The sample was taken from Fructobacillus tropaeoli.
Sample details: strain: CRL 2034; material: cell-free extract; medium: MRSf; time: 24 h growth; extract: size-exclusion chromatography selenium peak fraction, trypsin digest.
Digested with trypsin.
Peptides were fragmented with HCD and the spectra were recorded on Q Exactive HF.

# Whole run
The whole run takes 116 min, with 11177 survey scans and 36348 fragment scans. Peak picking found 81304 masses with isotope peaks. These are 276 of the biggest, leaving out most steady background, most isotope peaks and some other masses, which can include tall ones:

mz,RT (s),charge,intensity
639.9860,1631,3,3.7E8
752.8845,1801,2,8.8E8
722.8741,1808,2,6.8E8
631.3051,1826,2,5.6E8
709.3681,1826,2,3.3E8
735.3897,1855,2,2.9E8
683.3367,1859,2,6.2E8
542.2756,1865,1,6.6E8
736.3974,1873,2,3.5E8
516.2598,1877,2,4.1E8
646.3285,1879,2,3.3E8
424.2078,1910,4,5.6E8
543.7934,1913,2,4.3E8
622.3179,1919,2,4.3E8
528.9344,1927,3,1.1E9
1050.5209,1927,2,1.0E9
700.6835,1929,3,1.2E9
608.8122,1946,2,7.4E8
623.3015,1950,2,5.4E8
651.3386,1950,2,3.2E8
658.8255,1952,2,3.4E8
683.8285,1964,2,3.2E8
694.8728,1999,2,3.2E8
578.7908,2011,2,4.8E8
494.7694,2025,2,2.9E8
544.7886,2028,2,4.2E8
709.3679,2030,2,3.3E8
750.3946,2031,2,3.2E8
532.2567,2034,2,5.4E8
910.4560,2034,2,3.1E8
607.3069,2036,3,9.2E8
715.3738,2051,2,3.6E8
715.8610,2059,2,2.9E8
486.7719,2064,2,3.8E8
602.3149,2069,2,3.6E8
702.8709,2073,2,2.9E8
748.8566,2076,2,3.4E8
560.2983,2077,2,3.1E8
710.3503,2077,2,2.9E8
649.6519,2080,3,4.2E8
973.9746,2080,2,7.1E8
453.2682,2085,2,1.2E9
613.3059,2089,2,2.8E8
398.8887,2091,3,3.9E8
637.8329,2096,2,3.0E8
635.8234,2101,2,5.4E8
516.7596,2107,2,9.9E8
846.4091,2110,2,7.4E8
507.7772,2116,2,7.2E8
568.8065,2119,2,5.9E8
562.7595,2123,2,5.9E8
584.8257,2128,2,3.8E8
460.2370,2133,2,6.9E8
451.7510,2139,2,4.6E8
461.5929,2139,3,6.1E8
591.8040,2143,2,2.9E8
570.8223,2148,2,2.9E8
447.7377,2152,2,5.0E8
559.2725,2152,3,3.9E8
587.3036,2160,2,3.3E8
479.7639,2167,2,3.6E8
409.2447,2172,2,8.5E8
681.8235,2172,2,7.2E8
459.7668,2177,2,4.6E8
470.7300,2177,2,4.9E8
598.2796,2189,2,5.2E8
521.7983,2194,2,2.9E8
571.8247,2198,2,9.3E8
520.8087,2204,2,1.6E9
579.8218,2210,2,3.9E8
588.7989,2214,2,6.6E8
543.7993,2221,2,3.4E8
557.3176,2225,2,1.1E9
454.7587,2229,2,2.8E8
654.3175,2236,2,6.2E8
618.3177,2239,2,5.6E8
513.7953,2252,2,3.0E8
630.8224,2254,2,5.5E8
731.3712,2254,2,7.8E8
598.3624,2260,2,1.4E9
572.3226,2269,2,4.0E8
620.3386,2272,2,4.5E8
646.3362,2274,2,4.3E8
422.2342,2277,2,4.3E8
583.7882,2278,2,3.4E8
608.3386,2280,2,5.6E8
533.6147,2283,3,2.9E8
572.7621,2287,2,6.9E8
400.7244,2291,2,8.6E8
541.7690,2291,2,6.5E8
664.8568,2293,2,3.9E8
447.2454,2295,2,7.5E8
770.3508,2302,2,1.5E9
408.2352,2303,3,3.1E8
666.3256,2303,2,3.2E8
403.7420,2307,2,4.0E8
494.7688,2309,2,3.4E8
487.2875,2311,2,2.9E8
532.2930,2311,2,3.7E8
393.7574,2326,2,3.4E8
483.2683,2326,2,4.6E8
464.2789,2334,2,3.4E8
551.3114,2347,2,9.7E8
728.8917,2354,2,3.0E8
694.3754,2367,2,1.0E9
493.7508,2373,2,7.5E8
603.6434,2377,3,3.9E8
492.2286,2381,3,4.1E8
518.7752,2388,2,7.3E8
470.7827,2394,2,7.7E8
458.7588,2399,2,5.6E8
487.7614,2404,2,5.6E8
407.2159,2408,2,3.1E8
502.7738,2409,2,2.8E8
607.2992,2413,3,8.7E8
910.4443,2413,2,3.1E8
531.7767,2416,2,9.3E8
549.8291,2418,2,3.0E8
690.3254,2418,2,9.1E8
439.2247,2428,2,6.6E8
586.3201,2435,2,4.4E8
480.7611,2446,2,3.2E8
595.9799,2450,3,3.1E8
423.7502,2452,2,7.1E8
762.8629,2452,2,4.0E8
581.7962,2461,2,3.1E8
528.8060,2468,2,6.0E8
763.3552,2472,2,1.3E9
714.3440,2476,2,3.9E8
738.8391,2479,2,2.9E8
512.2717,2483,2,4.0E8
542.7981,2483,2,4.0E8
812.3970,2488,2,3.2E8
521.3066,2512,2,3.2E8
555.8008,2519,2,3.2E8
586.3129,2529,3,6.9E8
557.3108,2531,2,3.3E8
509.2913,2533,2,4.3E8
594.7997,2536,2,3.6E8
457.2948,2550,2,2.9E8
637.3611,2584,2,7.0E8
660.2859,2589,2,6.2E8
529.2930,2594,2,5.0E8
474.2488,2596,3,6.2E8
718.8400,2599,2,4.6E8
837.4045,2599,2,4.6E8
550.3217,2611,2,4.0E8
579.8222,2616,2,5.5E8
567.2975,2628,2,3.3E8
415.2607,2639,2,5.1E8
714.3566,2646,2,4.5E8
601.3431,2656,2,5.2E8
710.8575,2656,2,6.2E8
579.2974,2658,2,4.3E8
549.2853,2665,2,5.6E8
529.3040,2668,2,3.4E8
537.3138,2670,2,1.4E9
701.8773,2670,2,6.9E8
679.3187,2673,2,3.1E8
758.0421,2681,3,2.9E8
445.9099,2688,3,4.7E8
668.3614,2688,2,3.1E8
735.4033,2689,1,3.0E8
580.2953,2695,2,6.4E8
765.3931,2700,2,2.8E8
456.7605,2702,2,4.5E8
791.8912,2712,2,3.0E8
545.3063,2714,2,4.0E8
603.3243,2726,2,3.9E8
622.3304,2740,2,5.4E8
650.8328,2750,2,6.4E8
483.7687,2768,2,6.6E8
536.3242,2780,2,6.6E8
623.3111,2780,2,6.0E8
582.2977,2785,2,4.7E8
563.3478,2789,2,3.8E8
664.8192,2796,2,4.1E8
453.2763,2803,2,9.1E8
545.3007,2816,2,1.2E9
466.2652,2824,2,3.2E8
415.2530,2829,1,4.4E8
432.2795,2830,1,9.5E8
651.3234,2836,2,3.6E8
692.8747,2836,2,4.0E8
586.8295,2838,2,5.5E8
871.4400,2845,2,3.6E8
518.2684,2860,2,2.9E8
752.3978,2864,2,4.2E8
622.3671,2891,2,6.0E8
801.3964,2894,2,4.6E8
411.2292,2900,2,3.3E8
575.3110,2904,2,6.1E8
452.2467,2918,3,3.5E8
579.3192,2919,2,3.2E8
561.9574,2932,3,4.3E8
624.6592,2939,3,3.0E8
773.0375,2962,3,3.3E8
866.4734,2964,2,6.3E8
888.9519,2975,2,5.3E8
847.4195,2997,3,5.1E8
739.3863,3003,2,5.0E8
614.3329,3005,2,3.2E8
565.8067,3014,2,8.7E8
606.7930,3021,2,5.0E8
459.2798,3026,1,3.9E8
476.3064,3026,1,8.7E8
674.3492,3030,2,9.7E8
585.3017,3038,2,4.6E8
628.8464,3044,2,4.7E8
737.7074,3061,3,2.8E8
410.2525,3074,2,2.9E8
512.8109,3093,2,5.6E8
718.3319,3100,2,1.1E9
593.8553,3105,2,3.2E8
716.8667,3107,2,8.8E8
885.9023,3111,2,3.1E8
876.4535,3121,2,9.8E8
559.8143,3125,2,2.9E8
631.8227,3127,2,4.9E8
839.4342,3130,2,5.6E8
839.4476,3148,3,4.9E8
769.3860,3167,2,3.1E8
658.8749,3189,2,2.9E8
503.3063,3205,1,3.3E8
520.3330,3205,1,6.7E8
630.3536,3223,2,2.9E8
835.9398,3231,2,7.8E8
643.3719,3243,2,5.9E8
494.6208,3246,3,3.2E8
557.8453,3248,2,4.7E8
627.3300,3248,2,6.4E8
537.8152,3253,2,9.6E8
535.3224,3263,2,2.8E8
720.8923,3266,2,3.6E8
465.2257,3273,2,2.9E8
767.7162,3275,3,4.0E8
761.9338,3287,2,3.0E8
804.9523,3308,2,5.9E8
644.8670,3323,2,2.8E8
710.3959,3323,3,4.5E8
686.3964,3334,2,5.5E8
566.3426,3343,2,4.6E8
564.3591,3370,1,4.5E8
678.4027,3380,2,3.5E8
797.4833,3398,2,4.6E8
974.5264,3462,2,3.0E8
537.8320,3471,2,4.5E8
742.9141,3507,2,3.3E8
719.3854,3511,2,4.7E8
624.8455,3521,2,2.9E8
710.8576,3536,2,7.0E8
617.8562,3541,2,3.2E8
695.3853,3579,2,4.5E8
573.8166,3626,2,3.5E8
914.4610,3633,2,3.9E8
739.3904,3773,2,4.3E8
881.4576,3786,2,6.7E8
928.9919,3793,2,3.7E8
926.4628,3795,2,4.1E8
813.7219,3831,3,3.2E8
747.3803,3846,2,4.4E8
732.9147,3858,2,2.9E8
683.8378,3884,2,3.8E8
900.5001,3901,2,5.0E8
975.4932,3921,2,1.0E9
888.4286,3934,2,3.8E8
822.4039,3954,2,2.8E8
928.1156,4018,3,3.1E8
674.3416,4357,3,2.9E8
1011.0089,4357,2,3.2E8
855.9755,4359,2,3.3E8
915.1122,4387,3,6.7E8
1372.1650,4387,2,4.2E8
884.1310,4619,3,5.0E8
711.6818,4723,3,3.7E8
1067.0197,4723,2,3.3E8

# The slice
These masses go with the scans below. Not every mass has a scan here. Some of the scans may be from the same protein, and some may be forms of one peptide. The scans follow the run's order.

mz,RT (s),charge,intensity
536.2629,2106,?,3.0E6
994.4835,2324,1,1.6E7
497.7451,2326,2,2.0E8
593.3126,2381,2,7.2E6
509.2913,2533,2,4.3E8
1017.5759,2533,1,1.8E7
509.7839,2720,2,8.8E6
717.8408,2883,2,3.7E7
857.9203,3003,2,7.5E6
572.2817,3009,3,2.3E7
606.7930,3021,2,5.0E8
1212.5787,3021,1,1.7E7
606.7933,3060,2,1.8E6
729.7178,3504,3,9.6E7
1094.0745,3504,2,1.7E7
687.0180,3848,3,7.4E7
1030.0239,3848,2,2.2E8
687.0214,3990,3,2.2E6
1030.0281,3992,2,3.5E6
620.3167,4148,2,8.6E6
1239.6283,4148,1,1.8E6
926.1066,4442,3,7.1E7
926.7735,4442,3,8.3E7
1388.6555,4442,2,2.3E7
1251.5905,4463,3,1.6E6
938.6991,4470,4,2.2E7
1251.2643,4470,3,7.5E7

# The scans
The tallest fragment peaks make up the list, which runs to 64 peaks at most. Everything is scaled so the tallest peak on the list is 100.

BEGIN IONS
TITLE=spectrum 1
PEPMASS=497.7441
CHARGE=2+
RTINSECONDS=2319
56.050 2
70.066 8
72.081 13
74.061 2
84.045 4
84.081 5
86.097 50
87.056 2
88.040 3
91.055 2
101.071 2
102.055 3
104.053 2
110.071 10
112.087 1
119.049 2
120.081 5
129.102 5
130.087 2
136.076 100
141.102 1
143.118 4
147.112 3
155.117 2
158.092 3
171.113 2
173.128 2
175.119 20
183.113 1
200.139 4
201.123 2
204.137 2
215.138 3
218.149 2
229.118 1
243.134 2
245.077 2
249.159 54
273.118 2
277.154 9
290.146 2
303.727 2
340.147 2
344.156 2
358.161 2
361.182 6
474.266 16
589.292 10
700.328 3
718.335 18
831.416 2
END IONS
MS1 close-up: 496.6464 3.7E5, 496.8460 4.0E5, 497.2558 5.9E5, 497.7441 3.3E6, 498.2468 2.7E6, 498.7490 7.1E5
Annotation: y1 175.119, y2 290.146, y3 361.182, y4 474.266, y5 589.292, y6 718.335, y7 831.416, b2 277.154, y1-NH3 158.092, y2-NH3 273.118, y3-NH3 344.156, y6-H2O 700.328, a2 249.159, internal DL-CO 201.123, internal LE-CO 215.138, internal DL 229.118, internal LE 243.134, internal ED 245.077, internal LED-H2O 340.147, internal LED 358.161, imm E-H2O 84.045, imm L/I 86.097, imm D 88.040, imm E 102.055, imm R-NH3 112.087, imm Y 136.076
Best hit: YLEDLADR 99%

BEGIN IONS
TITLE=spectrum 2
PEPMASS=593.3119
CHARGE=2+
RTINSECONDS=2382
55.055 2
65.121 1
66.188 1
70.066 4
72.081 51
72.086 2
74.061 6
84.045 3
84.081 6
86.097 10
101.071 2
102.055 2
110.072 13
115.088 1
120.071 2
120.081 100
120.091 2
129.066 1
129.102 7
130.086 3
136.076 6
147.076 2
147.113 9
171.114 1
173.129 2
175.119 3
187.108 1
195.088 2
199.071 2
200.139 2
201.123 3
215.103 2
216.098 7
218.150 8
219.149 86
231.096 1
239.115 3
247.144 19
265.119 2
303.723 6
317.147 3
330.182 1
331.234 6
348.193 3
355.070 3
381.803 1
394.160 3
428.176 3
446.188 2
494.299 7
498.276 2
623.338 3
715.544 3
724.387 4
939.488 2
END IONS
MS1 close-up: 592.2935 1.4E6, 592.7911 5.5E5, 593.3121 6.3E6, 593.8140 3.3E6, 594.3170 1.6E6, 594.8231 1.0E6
Annotation: y1 147.113, y2 218.150, y3 331.234, y4 494.299, y5 623.338, y6 724.387, b2 247.144, b3 348.193, y1-H2O 129.102, y1-NH3 130.086, y2-H2O 200.139, y2-NH3 201.123, b3-H2O 330.182, a2 219.149, internal TN 216.098, internal TE 231.096, internal TNT 317.147, internal TEY 394.160, internal TNTE 446.188, imm V 72.081, imm T 74.061, imm E-H2O 84.045, imm K-NH3 84.081, imm L/I 86.097, imm E 102.055, imm F 120.081, imm Y 136.076
Best hit: FVTNTEYLAK 99%

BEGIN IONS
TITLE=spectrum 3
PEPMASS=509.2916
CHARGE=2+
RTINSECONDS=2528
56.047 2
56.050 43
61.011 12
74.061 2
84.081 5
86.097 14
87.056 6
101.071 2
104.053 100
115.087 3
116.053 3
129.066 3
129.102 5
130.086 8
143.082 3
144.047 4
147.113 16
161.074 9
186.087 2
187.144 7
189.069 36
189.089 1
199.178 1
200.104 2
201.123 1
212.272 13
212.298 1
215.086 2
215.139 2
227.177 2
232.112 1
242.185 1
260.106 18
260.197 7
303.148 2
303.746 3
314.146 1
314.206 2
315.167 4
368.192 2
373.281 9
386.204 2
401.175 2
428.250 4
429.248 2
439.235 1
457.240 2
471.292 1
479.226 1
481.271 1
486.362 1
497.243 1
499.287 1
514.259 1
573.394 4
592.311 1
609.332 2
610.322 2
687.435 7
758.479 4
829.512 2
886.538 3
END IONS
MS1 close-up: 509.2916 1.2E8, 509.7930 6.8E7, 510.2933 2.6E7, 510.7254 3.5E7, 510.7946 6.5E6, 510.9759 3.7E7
Annotation: y1 147.113, y2 260.197, y3 373.281, y4 486.362, y5 573.394, y6 687.435, y7 758.479, y8 829.512, y9 886.538, b2 189.069, b3 260.106, y1-H2O 129.102, y1-NH3 130.086, y2-H2O 242.185, a2 161.074, a3 232.112, internal GA-CO 101.071, internal AA-CO 115.087, internal GA 129.066, internal AA 143.082, internal AN 186.087, internal IL-CO 199.178, internal GAA 200.104, internal SI 201.123, internal IL 227.177, internal GAAN 314.146, internal SIL 314.206, internal NSI 315.167, internal ANSI 386.204, internal NSIL 428.250, imm K-NH3 84.081, imm L/I 86.097, imm N 87.056, imm M 104.053
Best hit: MGAANSILIK 99%

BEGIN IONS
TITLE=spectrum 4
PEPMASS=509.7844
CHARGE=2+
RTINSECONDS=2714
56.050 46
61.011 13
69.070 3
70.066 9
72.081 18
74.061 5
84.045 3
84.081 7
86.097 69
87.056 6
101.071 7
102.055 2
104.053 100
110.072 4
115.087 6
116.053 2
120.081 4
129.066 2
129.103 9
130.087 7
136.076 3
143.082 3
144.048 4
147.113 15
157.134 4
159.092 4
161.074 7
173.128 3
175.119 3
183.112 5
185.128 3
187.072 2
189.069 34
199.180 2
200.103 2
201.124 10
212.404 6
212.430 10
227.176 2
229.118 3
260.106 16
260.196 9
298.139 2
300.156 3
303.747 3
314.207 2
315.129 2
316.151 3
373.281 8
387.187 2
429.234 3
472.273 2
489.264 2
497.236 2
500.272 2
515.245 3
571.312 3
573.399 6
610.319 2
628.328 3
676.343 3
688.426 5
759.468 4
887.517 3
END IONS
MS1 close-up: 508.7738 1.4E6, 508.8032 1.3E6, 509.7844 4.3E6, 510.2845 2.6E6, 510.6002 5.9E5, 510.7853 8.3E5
Relative to scan 3, this peptide measures about 0.99 Da heavier. Recurring here: that scan's b2, b3, y1, y2, y3 and y5. Moved by the same mass: scan 3's y6 to 688.426, y7 to 759.468, y9 to 887.517.
Annotation: y1 147.113, y2 260.196, y3 373.281, y5 573.399, y6 688.426, y7 759.468, y9 887.517, b2 189.069, b3 260.106, y1-H2O 129.103, y1-NH3 130.087, a2 161.074, internal GA-CO 101.071, internal AA-CO 115.087, internal GA 129.066, internal AA 143.082, internal SI-CO 173.128, internal SI-H2O 183.112, internal AN(+0.98) 187.072, internal IL-CO 199.180, internal GAA 200.103, internal SI 201.124, internal IL 227.176, internal N(+0.98)SI-H2O 298.139, internal SIL 314.207, internal GAAN(+0.98) 315.129, internal N(+0.98)SI 316.151, internal AN(+0.98)SI 387.187, internal N(+0.98)SIL 429.234, imm K-NH3 84.081, imm L/I 86.097, imm M 104.053
Best hit: MGAAN(+0.98)SILIK 99%

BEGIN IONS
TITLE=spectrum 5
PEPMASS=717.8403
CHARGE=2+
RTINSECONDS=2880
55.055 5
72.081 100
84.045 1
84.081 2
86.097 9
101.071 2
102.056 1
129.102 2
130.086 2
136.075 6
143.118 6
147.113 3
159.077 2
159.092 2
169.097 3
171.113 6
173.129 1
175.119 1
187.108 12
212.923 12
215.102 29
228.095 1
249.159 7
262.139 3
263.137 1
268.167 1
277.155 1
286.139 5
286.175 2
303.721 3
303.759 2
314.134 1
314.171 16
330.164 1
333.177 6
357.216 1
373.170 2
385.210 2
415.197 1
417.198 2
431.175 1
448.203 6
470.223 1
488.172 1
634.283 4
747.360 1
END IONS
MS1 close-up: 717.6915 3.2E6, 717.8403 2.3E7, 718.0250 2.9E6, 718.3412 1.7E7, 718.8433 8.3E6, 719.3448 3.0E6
Annotation: y1 147.113, y2 262.139, y3 333.177, y4 448.203, y5 634.283, y6 747.360, b2 215.102, b3 314.171, b4 385.210, y1-H2O 129.102, y1-NH3 130.086, y4-NH3 431.175, a2 187.108, a3 286.175, internal VA-CO 143.118, internal AS 159.077, internal VA 171.113, internal DVA 286.139, internal SEL 330.164, internal DVAS 373.170, internal LWD 415.197, internal SSEL 417.198, imm V 72.081, imm E-H2O 84.045, imm K-NH3 84.081, imm L/I 86.097, imm E 102.056, imm W 159.092
Best hit: VDVASSELWDADK 99%

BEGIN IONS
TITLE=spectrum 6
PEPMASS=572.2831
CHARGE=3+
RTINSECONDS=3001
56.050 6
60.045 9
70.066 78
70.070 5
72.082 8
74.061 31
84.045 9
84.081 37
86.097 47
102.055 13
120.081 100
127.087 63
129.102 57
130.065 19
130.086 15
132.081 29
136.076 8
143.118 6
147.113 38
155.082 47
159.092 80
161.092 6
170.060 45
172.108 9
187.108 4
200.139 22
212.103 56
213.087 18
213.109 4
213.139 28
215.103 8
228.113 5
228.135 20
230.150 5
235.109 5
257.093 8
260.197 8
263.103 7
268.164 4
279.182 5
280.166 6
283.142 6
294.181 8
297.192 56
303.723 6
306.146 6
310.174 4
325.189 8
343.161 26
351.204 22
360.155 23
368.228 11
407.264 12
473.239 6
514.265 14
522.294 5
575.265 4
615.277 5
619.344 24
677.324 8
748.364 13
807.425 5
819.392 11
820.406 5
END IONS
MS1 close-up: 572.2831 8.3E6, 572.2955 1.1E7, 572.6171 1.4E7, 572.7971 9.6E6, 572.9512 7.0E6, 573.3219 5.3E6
Annotation: y1 147.113, y1++ 74.061, y2 260.197, y3 407.264, y4 522.294, y5 619.344, y5++ 310.174, y7 807.425, y1-H2O 129.102, y1-NH3 130.086, b5-NH3 615.277, internal PDF 360.155, internal PDFI 473.239, imm S 60.045, imm P 70.066, imm E-H2O 84.045, imm K-NH3 84.081, imm L/I 86.097, imm E 102.055, imm F 120.081, imm W 159.092
Best hit: WSTKEEFSTPDFIK 90%

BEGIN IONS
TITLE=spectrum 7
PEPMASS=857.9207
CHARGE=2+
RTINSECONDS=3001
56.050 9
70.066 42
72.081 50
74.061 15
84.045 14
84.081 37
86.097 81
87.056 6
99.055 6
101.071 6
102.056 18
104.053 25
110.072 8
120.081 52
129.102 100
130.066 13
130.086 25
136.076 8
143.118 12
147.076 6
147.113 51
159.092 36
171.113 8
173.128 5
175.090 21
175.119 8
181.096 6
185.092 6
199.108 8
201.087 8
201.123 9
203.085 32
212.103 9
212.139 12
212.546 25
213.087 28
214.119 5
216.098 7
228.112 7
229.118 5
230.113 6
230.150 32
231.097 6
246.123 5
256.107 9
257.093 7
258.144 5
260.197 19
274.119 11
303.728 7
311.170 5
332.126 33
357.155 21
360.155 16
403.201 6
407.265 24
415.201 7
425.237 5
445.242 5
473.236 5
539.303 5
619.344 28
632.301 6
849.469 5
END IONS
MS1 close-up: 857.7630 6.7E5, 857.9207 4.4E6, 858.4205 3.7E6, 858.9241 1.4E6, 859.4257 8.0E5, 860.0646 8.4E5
Same neutral mass as scan 6, in a different charge state and at about the same time. Recurring here: that scan's y1, y2, y3 and y5.
Annotation: y1 147.113, y2 260.197, y3 407.265, y5 619.344, b2 274.119, b5 632.301, y1-H2O 129.102, y1-NH3 130.086, b2-H2O 256.107, b3-H2O 357.155, a2 246.123, internal PDF 360.155, internal PDFI 473.236, imm P 70.066, imm T 74.061, imm E-H2O 84.045, imm K-NH3 84.081, imm L/I 86.097, imm E 102.056, imm F 120.081, imm W 159.092
Best hit: WSTKEEFSTPDFIK 90%

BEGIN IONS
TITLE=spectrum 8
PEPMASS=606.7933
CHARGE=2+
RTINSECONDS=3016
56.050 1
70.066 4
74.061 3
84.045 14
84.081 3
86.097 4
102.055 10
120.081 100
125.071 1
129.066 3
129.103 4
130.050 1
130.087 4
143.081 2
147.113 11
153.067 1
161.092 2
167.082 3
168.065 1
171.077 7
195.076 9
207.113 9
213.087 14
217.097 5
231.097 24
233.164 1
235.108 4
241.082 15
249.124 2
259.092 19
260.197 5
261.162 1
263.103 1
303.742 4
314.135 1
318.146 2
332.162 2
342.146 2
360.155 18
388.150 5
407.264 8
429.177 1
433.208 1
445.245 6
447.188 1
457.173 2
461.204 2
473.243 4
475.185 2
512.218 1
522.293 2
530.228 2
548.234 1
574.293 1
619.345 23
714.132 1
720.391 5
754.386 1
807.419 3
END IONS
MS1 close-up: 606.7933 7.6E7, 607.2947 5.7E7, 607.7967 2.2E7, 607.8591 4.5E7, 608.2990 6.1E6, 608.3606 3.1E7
Relative to scan 7, this peptide measures about 502.25 Da lighter. The peaks in common include that scan's y1, y2, y3 and y5.
Annotation: y1 147.113, y2 260.197, y3 407.264, y4 522.293, y5 619.345, y6 720.391, y7 807.419, b2 259.092, y1-H2O 129.103, y1-NH3 130.087, b2-H2O 241.082, b3-H2O 388.150, b4-H2O 475.185, a1 102.055, a2 231.097, internal FS-CO 207.113, internal PD 213.087, internal FS-H2O 217.097, internal FI-CO 233.164, internal FS 235.108, internal FI 261.162, internal DF 263.103, internal TPD 314.135, internal PDF 360.155, internal FSTP 433.208, internal TPDF 461.204, imm P 70.066, imm T 74.061, imm E-H2O 84.045, imm K-NH3 84.081, imm L/I 86.097, imm F 120.081
Best hit: EEFSTPDFIK 99%

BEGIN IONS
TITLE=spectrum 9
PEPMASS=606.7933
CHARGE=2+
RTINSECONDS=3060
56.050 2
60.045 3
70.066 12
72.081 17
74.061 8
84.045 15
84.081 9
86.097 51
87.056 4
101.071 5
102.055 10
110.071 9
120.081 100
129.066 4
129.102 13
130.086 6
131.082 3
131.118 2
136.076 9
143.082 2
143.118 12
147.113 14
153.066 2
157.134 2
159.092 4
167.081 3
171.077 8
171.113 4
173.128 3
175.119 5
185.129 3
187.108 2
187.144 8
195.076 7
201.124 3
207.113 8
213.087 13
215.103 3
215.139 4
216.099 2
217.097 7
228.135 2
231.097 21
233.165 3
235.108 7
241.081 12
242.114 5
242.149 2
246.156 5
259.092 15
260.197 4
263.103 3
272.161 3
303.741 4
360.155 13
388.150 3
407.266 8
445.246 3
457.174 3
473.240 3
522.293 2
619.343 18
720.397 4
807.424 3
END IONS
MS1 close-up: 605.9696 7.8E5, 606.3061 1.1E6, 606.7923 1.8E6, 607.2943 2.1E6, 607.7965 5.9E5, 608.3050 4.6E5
The same precursor as scan 8. Shared peaks include that scan's b2, y1, y2, y3, y4, y5, y6 and y7.
Annotation: y1 147.113, y2 260.197, y3 407.266, y4 522.293, y5 619.343, y6 720.397, y7 807.424, b2 259.092, y1-H2O 129.102, y1-NH3 130.086, b2-H2O 241.081, b3-H2O 388.150, a1 102.055, a2 231.097, internal FS-CO 207.113, internal PD 213.087, internal FS-H2O 217.097, internal FS 235.108, internal DF 263.103, internal PDF 360.155, internal PDFI 473.240, imm S 60.045, imm P 70.066, imm T 74.061, imm E-H2O 84.045, imm K-NH3 84.081, imm L/I 86.097, imm F 120.081
Best hit: EEFSTPDFIK 99%

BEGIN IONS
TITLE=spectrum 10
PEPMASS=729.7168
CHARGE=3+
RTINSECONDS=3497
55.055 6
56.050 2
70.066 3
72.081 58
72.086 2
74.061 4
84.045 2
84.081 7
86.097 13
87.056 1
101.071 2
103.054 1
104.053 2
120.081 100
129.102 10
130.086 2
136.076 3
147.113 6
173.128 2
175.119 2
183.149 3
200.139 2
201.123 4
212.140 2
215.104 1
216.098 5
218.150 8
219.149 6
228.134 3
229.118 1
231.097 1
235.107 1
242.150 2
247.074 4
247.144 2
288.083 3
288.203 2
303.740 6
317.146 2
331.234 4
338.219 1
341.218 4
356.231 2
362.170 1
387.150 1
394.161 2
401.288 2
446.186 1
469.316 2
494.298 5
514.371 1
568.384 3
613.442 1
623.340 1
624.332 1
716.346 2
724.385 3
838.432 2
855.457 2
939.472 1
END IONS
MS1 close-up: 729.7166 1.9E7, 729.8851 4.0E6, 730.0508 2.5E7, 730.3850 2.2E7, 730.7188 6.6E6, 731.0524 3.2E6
Relative to scan 2, the neutral mass is about 1001.52 Da heavier. The peaks in common include that scan's y1, y2, y3, y4, y5 and y6.
Annotation: y1 147.113, y1++ 74.061, y2 218.150, y3 331.234, y4 494.298, y5 623.340, y6 724.385, y7 838.432, y8 939.472, b3 356.231, b4 469.316, b5 568.384, b8 855.457, y1-H2O 129.102, y1-NH3 130.086, y2-H2O 200.139, y2-NH3 201.123, b3-H2O 338.219, internal TN 216.098, internal FV-CO 219.149, internal VQ 228.134, internal TE 231.097, internal QL 242.150, internal FV 247.144, internal GDD 288.083, internal TNT 317.146, internal VQL 341.218, internal VGDD 387.150, internal TEY 394.161, internal TNTE 446.186, imm V 72.081, imm E-H2O 84.045, imm K-NH3 84.081, imm L/I 86.097, imm N 87.056, imm Q 101.071, imm F 120.081, imm Y 136.076
Best hit: KVQLVGDDFFVTNTEYLAK 99%

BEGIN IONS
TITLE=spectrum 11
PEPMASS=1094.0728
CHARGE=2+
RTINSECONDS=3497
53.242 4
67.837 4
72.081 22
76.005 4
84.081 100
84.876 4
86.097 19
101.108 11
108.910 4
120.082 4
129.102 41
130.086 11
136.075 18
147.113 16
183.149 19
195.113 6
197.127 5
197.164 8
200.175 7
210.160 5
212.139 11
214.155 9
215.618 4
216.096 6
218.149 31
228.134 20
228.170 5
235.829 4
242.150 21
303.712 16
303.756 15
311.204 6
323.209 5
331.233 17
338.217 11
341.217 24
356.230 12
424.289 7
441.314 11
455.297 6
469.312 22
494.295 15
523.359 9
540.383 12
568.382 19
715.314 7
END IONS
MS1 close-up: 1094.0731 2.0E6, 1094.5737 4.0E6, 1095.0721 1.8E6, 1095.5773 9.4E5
Same neutral mass as scan 10, in a different charge state and at about the same time. Recurring here: scan 10's b3, b4, b5, y1, y2, y3 and y4.
Annotation: y1 147.113, y2 218.149, y3 331.233, y4 494.295, b2 228.170, b3 356.230, b4 469.312, b5 568.382, y1-H2O 129.102, y1-NH3 130.086, b2-H2O 210.160, b3-H2O 338.217, a1 101.108, a2 200.175, a4 441.314, a5 540.383, internal VQL 341.217, imm V 72.081, imm K-NH3 84.081, imm L/I 86.097, imm F 120.082, imm Y 136.075
Best hit: KVQLVGDDFFVTNTEYLAK 90%

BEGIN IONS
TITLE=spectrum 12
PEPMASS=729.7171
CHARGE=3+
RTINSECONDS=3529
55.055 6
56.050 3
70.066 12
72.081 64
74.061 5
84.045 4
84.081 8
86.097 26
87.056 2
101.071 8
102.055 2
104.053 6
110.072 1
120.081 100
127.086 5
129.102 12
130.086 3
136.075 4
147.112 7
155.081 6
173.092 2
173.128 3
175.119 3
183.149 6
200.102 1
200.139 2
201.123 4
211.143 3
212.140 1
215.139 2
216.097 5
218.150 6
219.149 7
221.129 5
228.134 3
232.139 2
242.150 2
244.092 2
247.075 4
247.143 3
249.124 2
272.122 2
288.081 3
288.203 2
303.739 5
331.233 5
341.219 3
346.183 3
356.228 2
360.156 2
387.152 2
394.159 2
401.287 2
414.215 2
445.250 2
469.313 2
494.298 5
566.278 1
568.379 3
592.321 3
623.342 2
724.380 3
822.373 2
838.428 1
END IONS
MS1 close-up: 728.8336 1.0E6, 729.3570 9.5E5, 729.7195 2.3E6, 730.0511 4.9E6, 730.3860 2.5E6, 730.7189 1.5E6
Same precursor as scan 10. The peaks in common include that scan's y1, y1++, y2, y3, y4, y5, y6 and y7.
Annotation: y1 147.112, y1++ 74.061, y2 218.150, y3 331.233, y4 494.298, y5 623.342, y6 724.380, y7 838.428, b3 356.228, b4 469.313, b5 568.379, y1-H2O 129.102, y1-NH3 130.086, y2-H2O 200.139, y2-NH3 201.123, b2-NH3 211.143, internal TN 216.097, internal FV-CO 219.149, internal VQ 228.134, internal QL 242.150, internal FV 247.143, internal VGD 272.122, internal GDD 288.081, internal VQL 341.219, internal VGDD 387.152, internal TEY 394.159, imm V 72.081, imm E-H2O 84.045, imm K-NH3 84.081, imm L/I 86.097, imm N 87.056, imm Q 101.071, imm E 102.055, imm F 120.081, imm Y 136.075
Best hit: KVQLVGDDFFVTNTEYLAK 99%

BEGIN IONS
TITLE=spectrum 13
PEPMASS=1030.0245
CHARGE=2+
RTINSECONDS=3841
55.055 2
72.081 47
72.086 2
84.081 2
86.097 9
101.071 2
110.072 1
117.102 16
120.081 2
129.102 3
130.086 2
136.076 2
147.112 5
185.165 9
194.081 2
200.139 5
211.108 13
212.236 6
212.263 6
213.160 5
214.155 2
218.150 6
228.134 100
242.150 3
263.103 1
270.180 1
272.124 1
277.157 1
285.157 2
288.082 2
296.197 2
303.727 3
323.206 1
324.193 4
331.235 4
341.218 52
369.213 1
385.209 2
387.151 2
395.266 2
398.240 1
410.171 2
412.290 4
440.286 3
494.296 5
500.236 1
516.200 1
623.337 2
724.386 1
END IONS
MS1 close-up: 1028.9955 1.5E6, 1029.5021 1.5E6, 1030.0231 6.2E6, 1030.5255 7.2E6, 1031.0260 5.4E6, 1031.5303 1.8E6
Compared with scan 10, this peptide measures about 128.09 Da lighter. Recurring here: scan 10's y1, y2, y3, y4, y5 and y6. Moved by the same mass: that scan's b3 to 228.134 (b2 here), b4 to 341.218 (b3 here), b5 to 440.286 (b4 here).
Annotation: y1 147.112, y2 218.150, y3 331.235, y4 494.296, y5 623.337, y6 724.386, b2 228.134, b3 341.218, b4 440.286, y1-H2O 129.102, y1-NH3 130.086, b2-NH3 211.108, b3-H2O 323.206, b3-NH3 324.193, a2 200.139, a4 412.290, internal LV-CO 185.165, internal LV 213.160, internal QL-CO 214.155, internal QL 242.150, internal DF 263.103, internal LVG 270.180, internal VGD 272.124, internal YL 277.157, internal GDD 288.082, internal LVGD 385.209, internal VGDD 387.151, internal QLVG 398.240, internal DFF 410.171, imm V 72.081, imm K-NH3 84.081, imm L/I 86.097, imm Q 101.071, imm F 120.081, imm Y 136.076
Best hit: VQLVGDDFFVTNTEYLAK 99%

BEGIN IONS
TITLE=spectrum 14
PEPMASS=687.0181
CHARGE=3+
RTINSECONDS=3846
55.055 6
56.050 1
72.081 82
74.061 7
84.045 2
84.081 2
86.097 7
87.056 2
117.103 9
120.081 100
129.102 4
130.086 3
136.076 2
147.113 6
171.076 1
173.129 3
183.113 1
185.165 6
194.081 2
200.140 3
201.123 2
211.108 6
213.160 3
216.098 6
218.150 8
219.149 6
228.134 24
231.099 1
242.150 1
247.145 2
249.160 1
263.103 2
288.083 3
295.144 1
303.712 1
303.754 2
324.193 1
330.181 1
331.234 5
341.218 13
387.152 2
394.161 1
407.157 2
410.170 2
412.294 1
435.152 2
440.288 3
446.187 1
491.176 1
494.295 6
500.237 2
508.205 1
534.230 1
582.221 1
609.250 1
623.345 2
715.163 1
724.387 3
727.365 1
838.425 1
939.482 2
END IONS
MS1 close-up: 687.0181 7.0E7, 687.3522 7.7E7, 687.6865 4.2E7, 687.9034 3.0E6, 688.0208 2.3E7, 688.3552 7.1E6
Same neutral mass as scan 13, in a different charge state and at about the same time. The peaks in common include that scan's b3, b4, y1, y2, y3, y4, y5 and y6.
Annotation: y1 147.113, y1++ 74.061, y2 218.150, y3 331.234, y4 494.295, y5 623.345, y6 724.387, y7 838.425, y8 939.482, b2 228.134, b3 341.218, b4 440.288, b7 727.365, y1-H2O 129.102, y1-NH3 130.086, y2-NH3 201.123, b2-NH3 211.108, b3-NH3 324.193, a2 200.140, a4 412.294, internal LV-CO 185.165, internal LV 213.160, internal TN 216.098, internal FV-CO 219.149, internal TE 231.099, internal QL 242.150, internal FV 247.145, internal DF 263.103, internal GDD 288.083, internal FF 295.144, internal VGDD 387.152, internal TEY 394.161, internal DFF 410.170, internal GDDF 435.152, internal TNTE 446.187, internal NTEY 508.205, imm V 72.081, imm E-H2O 84.045, imm K-NH3 84.081, imm L/I 86.097, imm N 87.056, imm F 120.081, imm Y 136.076
Best hit: VQLVGDDFFVTNTEYLAK 99%

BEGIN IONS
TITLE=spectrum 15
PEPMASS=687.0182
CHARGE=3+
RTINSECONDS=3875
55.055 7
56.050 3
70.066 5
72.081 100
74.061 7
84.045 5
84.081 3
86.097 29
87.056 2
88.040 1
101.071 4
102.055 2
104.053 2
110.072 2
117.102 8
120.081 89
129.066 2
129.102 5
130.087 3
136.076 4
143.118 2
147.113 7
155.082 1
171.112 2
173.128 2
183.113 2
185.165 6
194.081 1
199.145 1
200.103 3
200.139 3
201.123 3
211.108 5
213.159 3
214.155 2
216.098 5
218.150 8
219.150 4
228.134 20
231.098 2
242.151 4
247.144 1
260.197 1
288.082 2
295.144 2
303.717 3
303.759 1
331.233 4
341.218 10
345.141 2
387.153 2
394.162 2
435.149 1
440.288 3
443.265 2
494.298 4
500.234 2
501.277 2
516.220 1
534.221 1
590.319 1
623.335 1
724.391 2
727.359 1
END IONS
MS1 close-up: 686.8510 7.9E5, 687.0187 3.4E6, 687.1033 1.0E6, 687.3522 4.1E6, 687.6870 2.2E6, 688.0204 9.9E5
Same precursor as scan 14 and at about the same time. Recurring here: scan 14's b7, y1, y1++, y2, y3, y4, y5 and y6.
Annotation: y1 147.113, y1++ 74.061, y2 218.150, y3 331.233, y4 494.298, y5 623.335, y6 724.391, b2 228.134, b3 341.218, b4 440.288, b7 727.359, y1-H2O 129.102, y1-NH3 130.087, y2-NH3 201.123, b2-NH3 211.108, a2 200.139, internal LV-CO 185.165, internal LV 213.159, internal QL-CO 214.155, internal TN 216.098, internal FV-CO 219.150, internal TE 231.098, internal QL 242.151, internal FV 247.144, internal GDD 288.082, internal FF 295.144, internal NTE 345.141, internal VGDD 387.153, internal TEY 394.162, internal GDDF 435.149, imm V 72.081, imm E-H2O 84.045, imm K-NH3 84.081, imm L/I 86.097, imm N 87.056, imm D 88.040, imm Q 101.071, imm E 102.055, imm F 120.081, imm Y 136.076
Best hit: VQLVGDDFFVTNTEYLAK 99%

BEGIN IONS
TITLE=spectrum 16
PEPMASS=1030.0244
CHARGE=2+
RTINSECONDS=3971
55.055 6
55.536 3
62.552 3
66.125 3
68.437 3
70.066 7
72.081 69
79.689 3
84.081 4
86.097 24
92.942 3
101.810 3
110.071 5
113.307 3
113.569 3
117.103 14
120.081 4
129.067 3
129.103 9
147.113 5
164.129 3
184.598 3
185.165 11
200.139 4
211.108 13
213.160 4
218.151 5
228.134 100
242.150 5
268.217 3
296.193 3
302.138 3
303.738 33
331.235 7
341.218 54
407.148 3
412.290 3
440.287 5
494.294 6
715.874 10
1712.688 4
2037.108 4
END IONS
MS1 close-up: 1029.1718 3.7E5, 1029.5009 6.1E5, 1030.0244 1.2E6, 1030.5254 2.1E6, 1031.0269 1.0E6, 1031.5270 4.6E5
Same precursor as scan 13, but 2 min later. Recurring here: scan 13's b2, b3, b4, y1, y2, y3 and y4.
Annotation: y1 147.113, y2 218.151, y3 331.235, y4 494.294, b2 228.134, b3 341.218, b4 440.287, y1-H2O 129.103, b2-NH3 211.108, a2 200.139, a4 412.290, internal LV-CO 185.165, internal LV 213.160, internal QL 242.150, imm V 72.081, imm K-NH3 84.081, imm L/I 86.097, imm F 120.081
Best hit: VQLVGDDFFVTNTEYLAK 90%

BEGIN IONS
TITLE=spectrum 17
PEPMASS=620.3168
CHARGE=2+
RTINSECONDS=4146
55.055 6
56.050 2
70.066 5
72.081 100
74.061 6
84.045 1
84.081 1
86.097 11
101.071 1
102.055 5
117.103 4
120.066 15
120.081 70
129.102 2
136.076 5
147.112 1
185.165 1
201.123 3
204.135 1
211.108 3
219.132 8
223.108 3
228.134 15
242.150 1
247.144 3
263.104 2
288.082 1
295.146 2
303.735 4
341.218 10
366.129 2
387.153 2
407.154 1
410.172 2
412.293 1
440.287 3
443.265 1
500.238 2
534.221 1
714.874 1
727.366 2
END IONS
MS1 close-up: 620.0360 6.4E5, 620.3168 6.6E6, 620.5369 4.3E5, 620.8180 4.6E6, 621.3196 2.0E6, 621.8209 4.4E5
Compared with scan 14, the neutral mass is about 819.41 Da lighter. Shared peaks include that scan's b2, b3, b4 and b7. Moved by the same mass: scan 14's y8 to 120.066 (y1 here).
Annotation: y1 120.066, y2 219.132, b2 228.134, b3 341.218, b4 440.287, b7 727.366, y1-H2O 102.055, y2-H2O 201.123, b2-NH3 211.108, a4 412.293, internal QL 242.150, internal FV 247.144, internal DF 263.104, internal GDD 288.082, internal FF 295.146, internal VGDD 387.153, internal DFF 410.172, imm V 72.081, imm T 74.061, imm Q-NH3 84.045, imm L/I 86.097, imm Q 101.071, imm F 120.081
Best hit: VQLVGDDFFVT 99%

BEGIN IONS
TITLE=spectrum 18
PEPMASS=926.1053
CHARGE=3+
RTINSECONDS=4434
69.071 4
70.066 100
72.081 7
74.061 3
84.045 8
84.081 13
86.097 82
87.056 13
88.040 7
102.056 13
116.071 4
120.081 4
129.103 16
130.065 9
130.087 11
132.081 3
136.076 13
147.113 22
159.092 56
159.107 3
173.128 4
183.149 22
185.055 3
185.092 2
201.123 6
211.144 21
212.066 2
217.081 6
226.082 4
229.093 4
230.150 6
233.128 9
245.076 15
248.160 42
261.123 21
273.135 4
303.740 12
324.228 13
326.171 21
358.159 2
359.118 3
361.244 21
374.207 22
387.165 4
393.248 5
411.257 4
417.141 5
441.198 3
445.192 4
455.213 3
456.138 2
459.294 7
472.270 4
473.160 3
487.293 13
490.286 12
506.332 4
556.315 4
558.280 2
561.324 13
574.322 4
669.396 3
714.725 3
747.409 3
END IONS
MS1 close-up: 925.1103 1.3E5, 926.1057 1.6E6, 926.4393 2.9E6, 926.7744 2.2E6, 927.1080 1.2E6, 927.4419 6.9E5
Annotation: y1 147.113, y1++ 74.061, y2 248.160, y3 361.244, y4 490.286, y5 561.324, y6 747.409, b2 261.123, b3 374.207, b4 487.293, b5 574.322, y1-H2O 129.103, y1-NH3 130.087, y2-H2O 230.150, y2-NH3++ 116.071, y4-H2O 472.270, b5-H2O 556.315, b6-H2O 669.396, a2 233.128, a4 459.294, internal IS-CO 173.128, internal PI-CO 183.149, internal IS 201.123, internal PI 211.144, internal ED-CO 217.081, internal NN 229.093, internal ED 245.076, internal PII 324.228, internal DPI 326.171, internal IED 358.159, internal DEN 359.118, internal WAE 387.165, internal PIIS 411.257, internal WDD 417.141, internal DPID 441.198, internal SIED 445.192, internal IEDP 455.213, internal DENN 473.160, imm P 70.066, imm E-H2O 84.045, imm K-NH3 84.081, imm L/I 86.097, imm N 87.056, imm D 88.040, imm E 102.056, imm Y 136.076, imm W 159.092
Best hit: YPIISIEDPIDENNWDDWAEITK 90%

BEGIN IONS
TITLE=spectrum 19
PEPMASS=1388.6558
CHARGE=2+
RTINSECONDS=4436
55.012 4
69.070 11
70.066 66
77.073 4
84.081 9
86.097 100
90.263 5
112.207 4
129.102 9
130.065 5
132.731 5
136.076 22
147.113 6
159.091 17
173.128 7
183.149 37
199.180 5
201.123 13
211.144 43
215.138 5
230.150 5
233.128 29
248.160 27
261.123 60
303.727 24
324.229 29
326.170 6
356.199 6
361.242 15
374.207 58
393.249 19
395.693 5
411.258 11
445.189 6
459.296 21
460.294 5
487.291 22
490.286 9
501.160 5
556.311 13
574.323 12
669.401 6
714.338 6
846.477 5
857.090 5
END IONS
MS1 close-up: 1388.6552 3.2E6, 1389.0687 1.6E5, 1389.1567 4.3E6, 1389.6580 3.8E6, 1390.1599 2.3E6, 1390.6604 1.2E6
The same neutral mass as scan 18, in a different charge state and at about the same time. Shared peaks include scan 18's b2, b3, b4, b5, y1, y2, y3 and y4.
Annotation: y1 147.113, y2 248.160, y3 361.242, y4 490.286, b2 261.123, b3 374.207, b4 487.291, b5 574.323, y1-H2O 129.102, y2-H2O 230.150, b3-H2O 356.199, b5-H2O 556.311, b6-H2O 669.401, a2 233.128, a4 459.296, internal IS-CO 173.128, internal PI-CO 183.149, internal IS 201.123, internal PI 211.144, internal IT 215.138, internal PII 324.229, internal DPI 326.170, internal PIIS 411.258, internal SIED 445.189, imm P 70.066, imm K-NH3 84.081, imm L/I 86.097, imm Y 136.076, imm W 159.091
Best hit: YPIISIEDPIDENNWDDWAEITK 90%

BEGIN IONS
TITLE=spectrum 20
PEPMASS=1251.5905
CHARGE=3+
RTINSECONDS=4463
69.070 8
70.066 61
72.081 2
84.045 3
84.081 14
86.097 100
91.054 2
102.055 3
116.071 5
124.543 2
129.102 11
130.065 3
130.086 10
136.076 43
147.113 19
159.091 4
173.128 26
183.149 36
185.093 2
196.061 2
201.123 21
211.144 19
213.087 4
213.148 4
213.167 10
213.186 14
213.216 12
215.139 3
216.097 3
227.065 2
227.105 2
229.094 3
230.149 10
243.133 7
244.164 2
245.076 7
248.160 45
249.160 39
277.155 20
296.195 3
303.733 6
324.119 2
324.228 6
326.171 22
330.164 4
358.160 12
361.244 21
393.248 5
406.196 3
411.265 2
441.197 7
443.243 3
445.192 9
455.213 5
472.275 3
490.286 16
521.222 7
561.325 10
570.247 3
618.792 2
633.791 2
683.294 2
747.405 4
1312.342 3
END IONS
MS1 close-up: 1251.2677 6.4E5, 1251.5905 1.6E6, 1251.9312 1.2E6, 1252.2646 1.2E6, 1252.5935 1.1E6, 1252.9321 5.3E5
Annotation: y1 147.113, y2 248.160, y3 361.244, y4 490.286, y5 561.325, y6 747.405, b2 277.155, b3 406.196, b4 521.222, b10++ 618.792, y1-H2O 129.102, y1-NH3 130.086, y2-H2O 230.149, y2-NH3++ 116.071, y4-H2O 472.275, a2 249.160, internal IS-CO 173.128, internal PI-CO 183.149, internal DP-CO 185.093, internal IS 201.123, internal PI 211.144, internal DP 213.087, internal IT 215.139, internal ED-H2O 227.065, internal LE 243.133, internal ED 245.076, internal PII 324.228, internal DPI 326.171, internal SIE 330.164, internal LED 358.160, internal DPID 441.197, internal SIED 445.192, internal IEDP 455.213, imm P 70.066, imm E-H2O 84.045, imm K-NH3 84.081, imm L/I 86.097, imm E 102.055, imm Y 136.076, imm W 159.091
Best hit: YLEDLADRYPIISIEDPIDEN(+0.98)NWDDWAEITK 30%; YLEDLADRYPIISIEDPIDENN(+0.98)WDDWAEITK 30%; YLEDLADRYPIISIEDPIDENNWDDWAEITK picked at isotope +1 25%
The extra dalton could be deamidation or an isotope peak.

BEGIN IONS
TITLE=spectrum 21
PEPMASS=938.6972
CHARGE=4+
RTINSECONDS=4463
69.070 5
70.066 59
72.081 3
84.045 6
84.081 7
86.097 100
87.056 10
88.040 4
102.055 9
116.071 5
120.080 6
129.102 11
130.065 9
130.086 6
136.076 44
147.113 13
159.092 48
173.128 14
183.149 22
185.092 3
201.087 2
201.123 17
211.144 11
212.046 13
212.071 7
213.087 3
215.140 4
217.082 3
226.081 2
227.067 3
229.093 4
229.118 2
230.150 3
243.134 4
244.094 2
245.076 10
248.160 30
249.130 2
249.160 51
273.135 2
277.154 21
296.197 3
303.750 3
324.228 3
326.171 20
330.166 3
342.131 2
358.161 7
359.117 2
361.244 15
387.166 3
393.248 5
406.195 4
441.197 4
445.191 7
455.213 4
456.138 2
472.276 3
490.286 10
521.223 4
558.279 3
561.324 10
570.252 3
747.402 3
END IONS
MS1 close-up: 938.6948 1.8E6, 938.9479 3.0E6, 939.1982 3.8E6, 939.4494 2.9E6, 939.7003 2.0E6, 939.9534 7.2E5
Against scan 19, the neutral mass is about 975.46 Da heavier. The peaks in common include that scan's y1, y2, y3 and y4.
Annotation: y1 147.113, y2 248.160, y3 361.244, y4 490.286, y5 561.324, y6 747.402, b2 277.154, b3 406.195, b4 521.223, y1-H2O 129.102, y1-NH3 130.086, y2-H2O 230.150, y2-NH3++ 116.071, y4-H2O 472.276, a2 249.160, internal IS-CO 173.128, internal PI-CO 183.149, internal DP-CO 185.092, internal AE 201.087, internal IS 201.123, internal PI 211.144, internal DP 213.087, internal IT 215.140, internal ED-CO 217.082, internal EN-H2O 226.081, internal ED-H2O 227.067, internal NN 229.093, internal DL 229.118, internal LE 243.134, internal EN 244.094, internal ED 245.076, internal PII 324.228, internal DPI 326.171, internal SIE 330.166, internal EDP 342.131, internal LED 358.161, internal DEN 359.117, internal WAE 387.166, internal DPID 441.197, internal SIED 445.191, internal IEDP 455.213, imm P 70.066, imm E-H2O 84.045, imm K-NH3 84.081, imm L/I 86.097, imm N 87.056, imm D 88.040, imm E 102.055, imm Y 136.076, imm W 159.092
Best hit: YLEDLADRYPIISIEDPIDENNWDDWAEITK 90%

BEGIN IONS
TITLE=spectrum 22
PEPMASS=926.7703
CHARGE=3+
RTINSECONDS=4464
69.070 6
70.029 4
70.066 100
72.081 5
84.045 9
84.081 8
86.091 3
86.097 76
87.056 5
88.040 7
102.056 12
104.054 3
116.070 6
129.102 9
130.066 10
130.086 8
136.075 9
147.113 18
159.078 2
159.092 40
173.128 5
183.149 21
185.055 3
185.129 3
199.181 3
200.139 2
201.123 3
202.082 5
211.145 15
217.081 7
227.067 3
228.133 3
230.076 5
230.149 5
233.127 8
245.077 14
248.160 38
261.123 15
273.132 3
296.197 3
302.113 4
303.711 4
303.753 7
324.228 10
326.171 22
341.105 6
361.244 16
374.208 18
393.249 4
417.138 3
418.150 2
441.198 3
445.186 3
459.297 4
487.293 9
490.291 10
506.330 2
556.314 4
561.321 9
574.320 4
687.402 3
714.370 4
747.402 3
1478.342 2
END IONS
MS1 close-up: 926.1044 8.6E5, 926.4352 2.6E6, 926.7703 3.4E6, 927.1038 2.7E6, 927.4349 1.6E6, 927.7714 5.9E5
Annotation: y1 147.113, y2 248.160, y3 361.244, y4 490.291, y5 561.321, y6 747.402, b2 261.123, b3 374.208, b4 487.293, b5 574.320, b6 687.402, y1-H2O 129.102, y1-NH3 130.086, y2-H2O 230.149, y2-NH3++ 116.070, b5-H2O 556.314, a2 233.127, a4 459.297, internal IS-CO 173.128, internal PI-CO 183.149, internal IS 201.123, internal PI 211.145, internal ED-CO 217.081, internal ED-H2O 227.067, internal ED 245.077, internal WD 302.113, internal PII 324.228, internal DPI 326.171, internal WDD 417.138, internal DPID 441.198, imm P 70.066, imm E-H2O 84.045, imm K-NH3 84.081, imm L/I 86.097, imm N 87.056, imm D 88.040, imm E 102.056, imm Y 136.075, imm W 159.092
Best hit: YPIISIEDPIDENNWDDWAEITK picked at isotope +2 40%; YPIISIEDPIDEN(+0.98)NWDDWAEITK picked at isotope +1 30%; YPIISIEDPIDENN(+0.98)WDDWAEITK picked at isotope +1 25%
The extra dalton could be deamidation or an isotope peak.

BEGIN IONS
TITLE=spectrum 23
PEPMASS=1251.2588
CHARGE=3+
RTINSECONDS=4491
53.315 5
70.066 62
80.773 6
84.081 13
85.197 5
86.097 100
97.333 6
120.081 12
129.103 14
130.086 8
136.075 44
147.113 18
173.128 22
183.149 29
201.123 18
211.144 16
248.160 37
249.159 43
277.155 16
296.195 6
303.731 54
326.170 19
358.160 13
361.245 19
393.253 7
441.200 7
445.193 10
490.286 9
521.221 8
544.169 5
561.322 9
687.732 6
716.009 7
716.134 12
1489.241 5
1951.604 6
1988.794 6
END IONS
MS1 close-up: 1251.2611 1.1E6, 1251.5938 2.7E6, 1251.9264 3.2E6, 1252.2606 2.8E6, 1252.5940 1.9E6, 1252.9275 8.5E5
The same neutral mass as scan 21, at another charge and at about the same time. Recurring here: that scan's b2, b4, y1, y2, y3, y4 and y5.
Annotation: y1 147.113, y2 248.160, y3 361.245, y4 490.286, y5 561.322, b2 277.155, b4 521.221, y1-H2O 129.103, y1-NH3 130.086, a2 249.159, internal IS-CO 173.128, internal PI-CO 183.149, internal IS 201.123, internal PI 211.144, internal DPI 326.170, internal LED 358.160, internal DPID 441.200, internal SIED 445.193, imm P 70.066, imm K-NH3 84.081, imm L/I 86.097, imm Y 136.075
Best hit: YLEDLADRYPIISIEDPIDENNWDDWAEITK 60%

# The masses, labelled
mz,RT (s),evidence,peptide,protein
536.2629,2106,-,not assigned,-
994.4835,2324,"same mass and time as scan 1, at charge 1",YLEDLADR,eno
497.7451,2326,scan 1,YLEDLADR,eno
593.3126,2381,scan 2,FVTNTEYLAK,eno
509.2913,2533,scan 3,MGAANSILIK,eno
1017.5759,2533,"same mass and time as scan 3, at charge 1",MGAANSILIK,eno
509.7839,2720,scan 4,MGAAN(+0.98)SILIK,eno
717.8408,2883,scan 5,VDVASSELWDADK,eno
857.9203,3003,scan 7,WSTKEEFSTPDFIK,eno
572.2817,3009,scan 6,WSTKEEFSTPDFIK,eno
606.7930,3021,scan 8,EEFSTPDFIK,eno
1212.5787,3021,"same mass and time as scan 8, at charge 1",EEFSTPDFIK,eno
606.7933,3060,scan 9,EEFSTPDFIK,eno
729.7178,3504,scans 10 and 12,KVQLVGDDFFVTNTEYLAK,eno
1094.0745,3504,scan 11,KVQLVGDDFFVTNTEYLAK,eno
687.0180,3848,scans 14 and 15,VQLVGDDFFVTNTEYLAK,eno
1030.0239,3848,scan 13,VQLVGDDFFVTNTEYLAK,eno
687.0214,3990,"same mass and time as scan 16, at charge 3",VQLVGDDFFVTNTEYLAK,eno
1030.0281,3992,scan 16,VQLVGDDFFVTNTEYLAK,eno
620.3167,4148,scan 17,VQLVGDDFFVT,eno
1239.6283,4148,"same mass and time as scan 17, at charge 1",VQLVGDDFFVT,eno
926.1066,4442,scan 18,YPIISIEDPIDENNWDDWAEITK,eno
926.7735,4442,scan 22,YPIISIEDPIDENNWDDWAEITK picked at isotope +2 (uncertain),eno
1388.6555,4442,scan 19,YPIISIEDPIDENNWDDWAEITK,eno
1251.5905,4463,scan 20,YLEDLADRYPIISIEDPIDEN(+0.98)NWDDWAEITK (uncertain),eno
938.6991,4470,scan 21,YLEDLADRYPIISIEDPIDENNWDDWAEITK,eno
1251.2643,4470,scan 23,YLEDLADRYPIISIEDPIDENNWDDWAEITK (uncertain),"eno, if the peptide is right"

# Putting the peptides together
- Scans 1, 2, 3, 4, 5, 6, 7, 8, 9, 10, 11, 12, 13, 14, 15, 16, 17, 18, 19, 20, 21 and 22: 11 peptides of Enolase (eno, A0A3F3HFR4). These scans cover residues 242-254, 261-305, 310-328 and 332-341 of its 441 residues. Scan 23 may belong here too.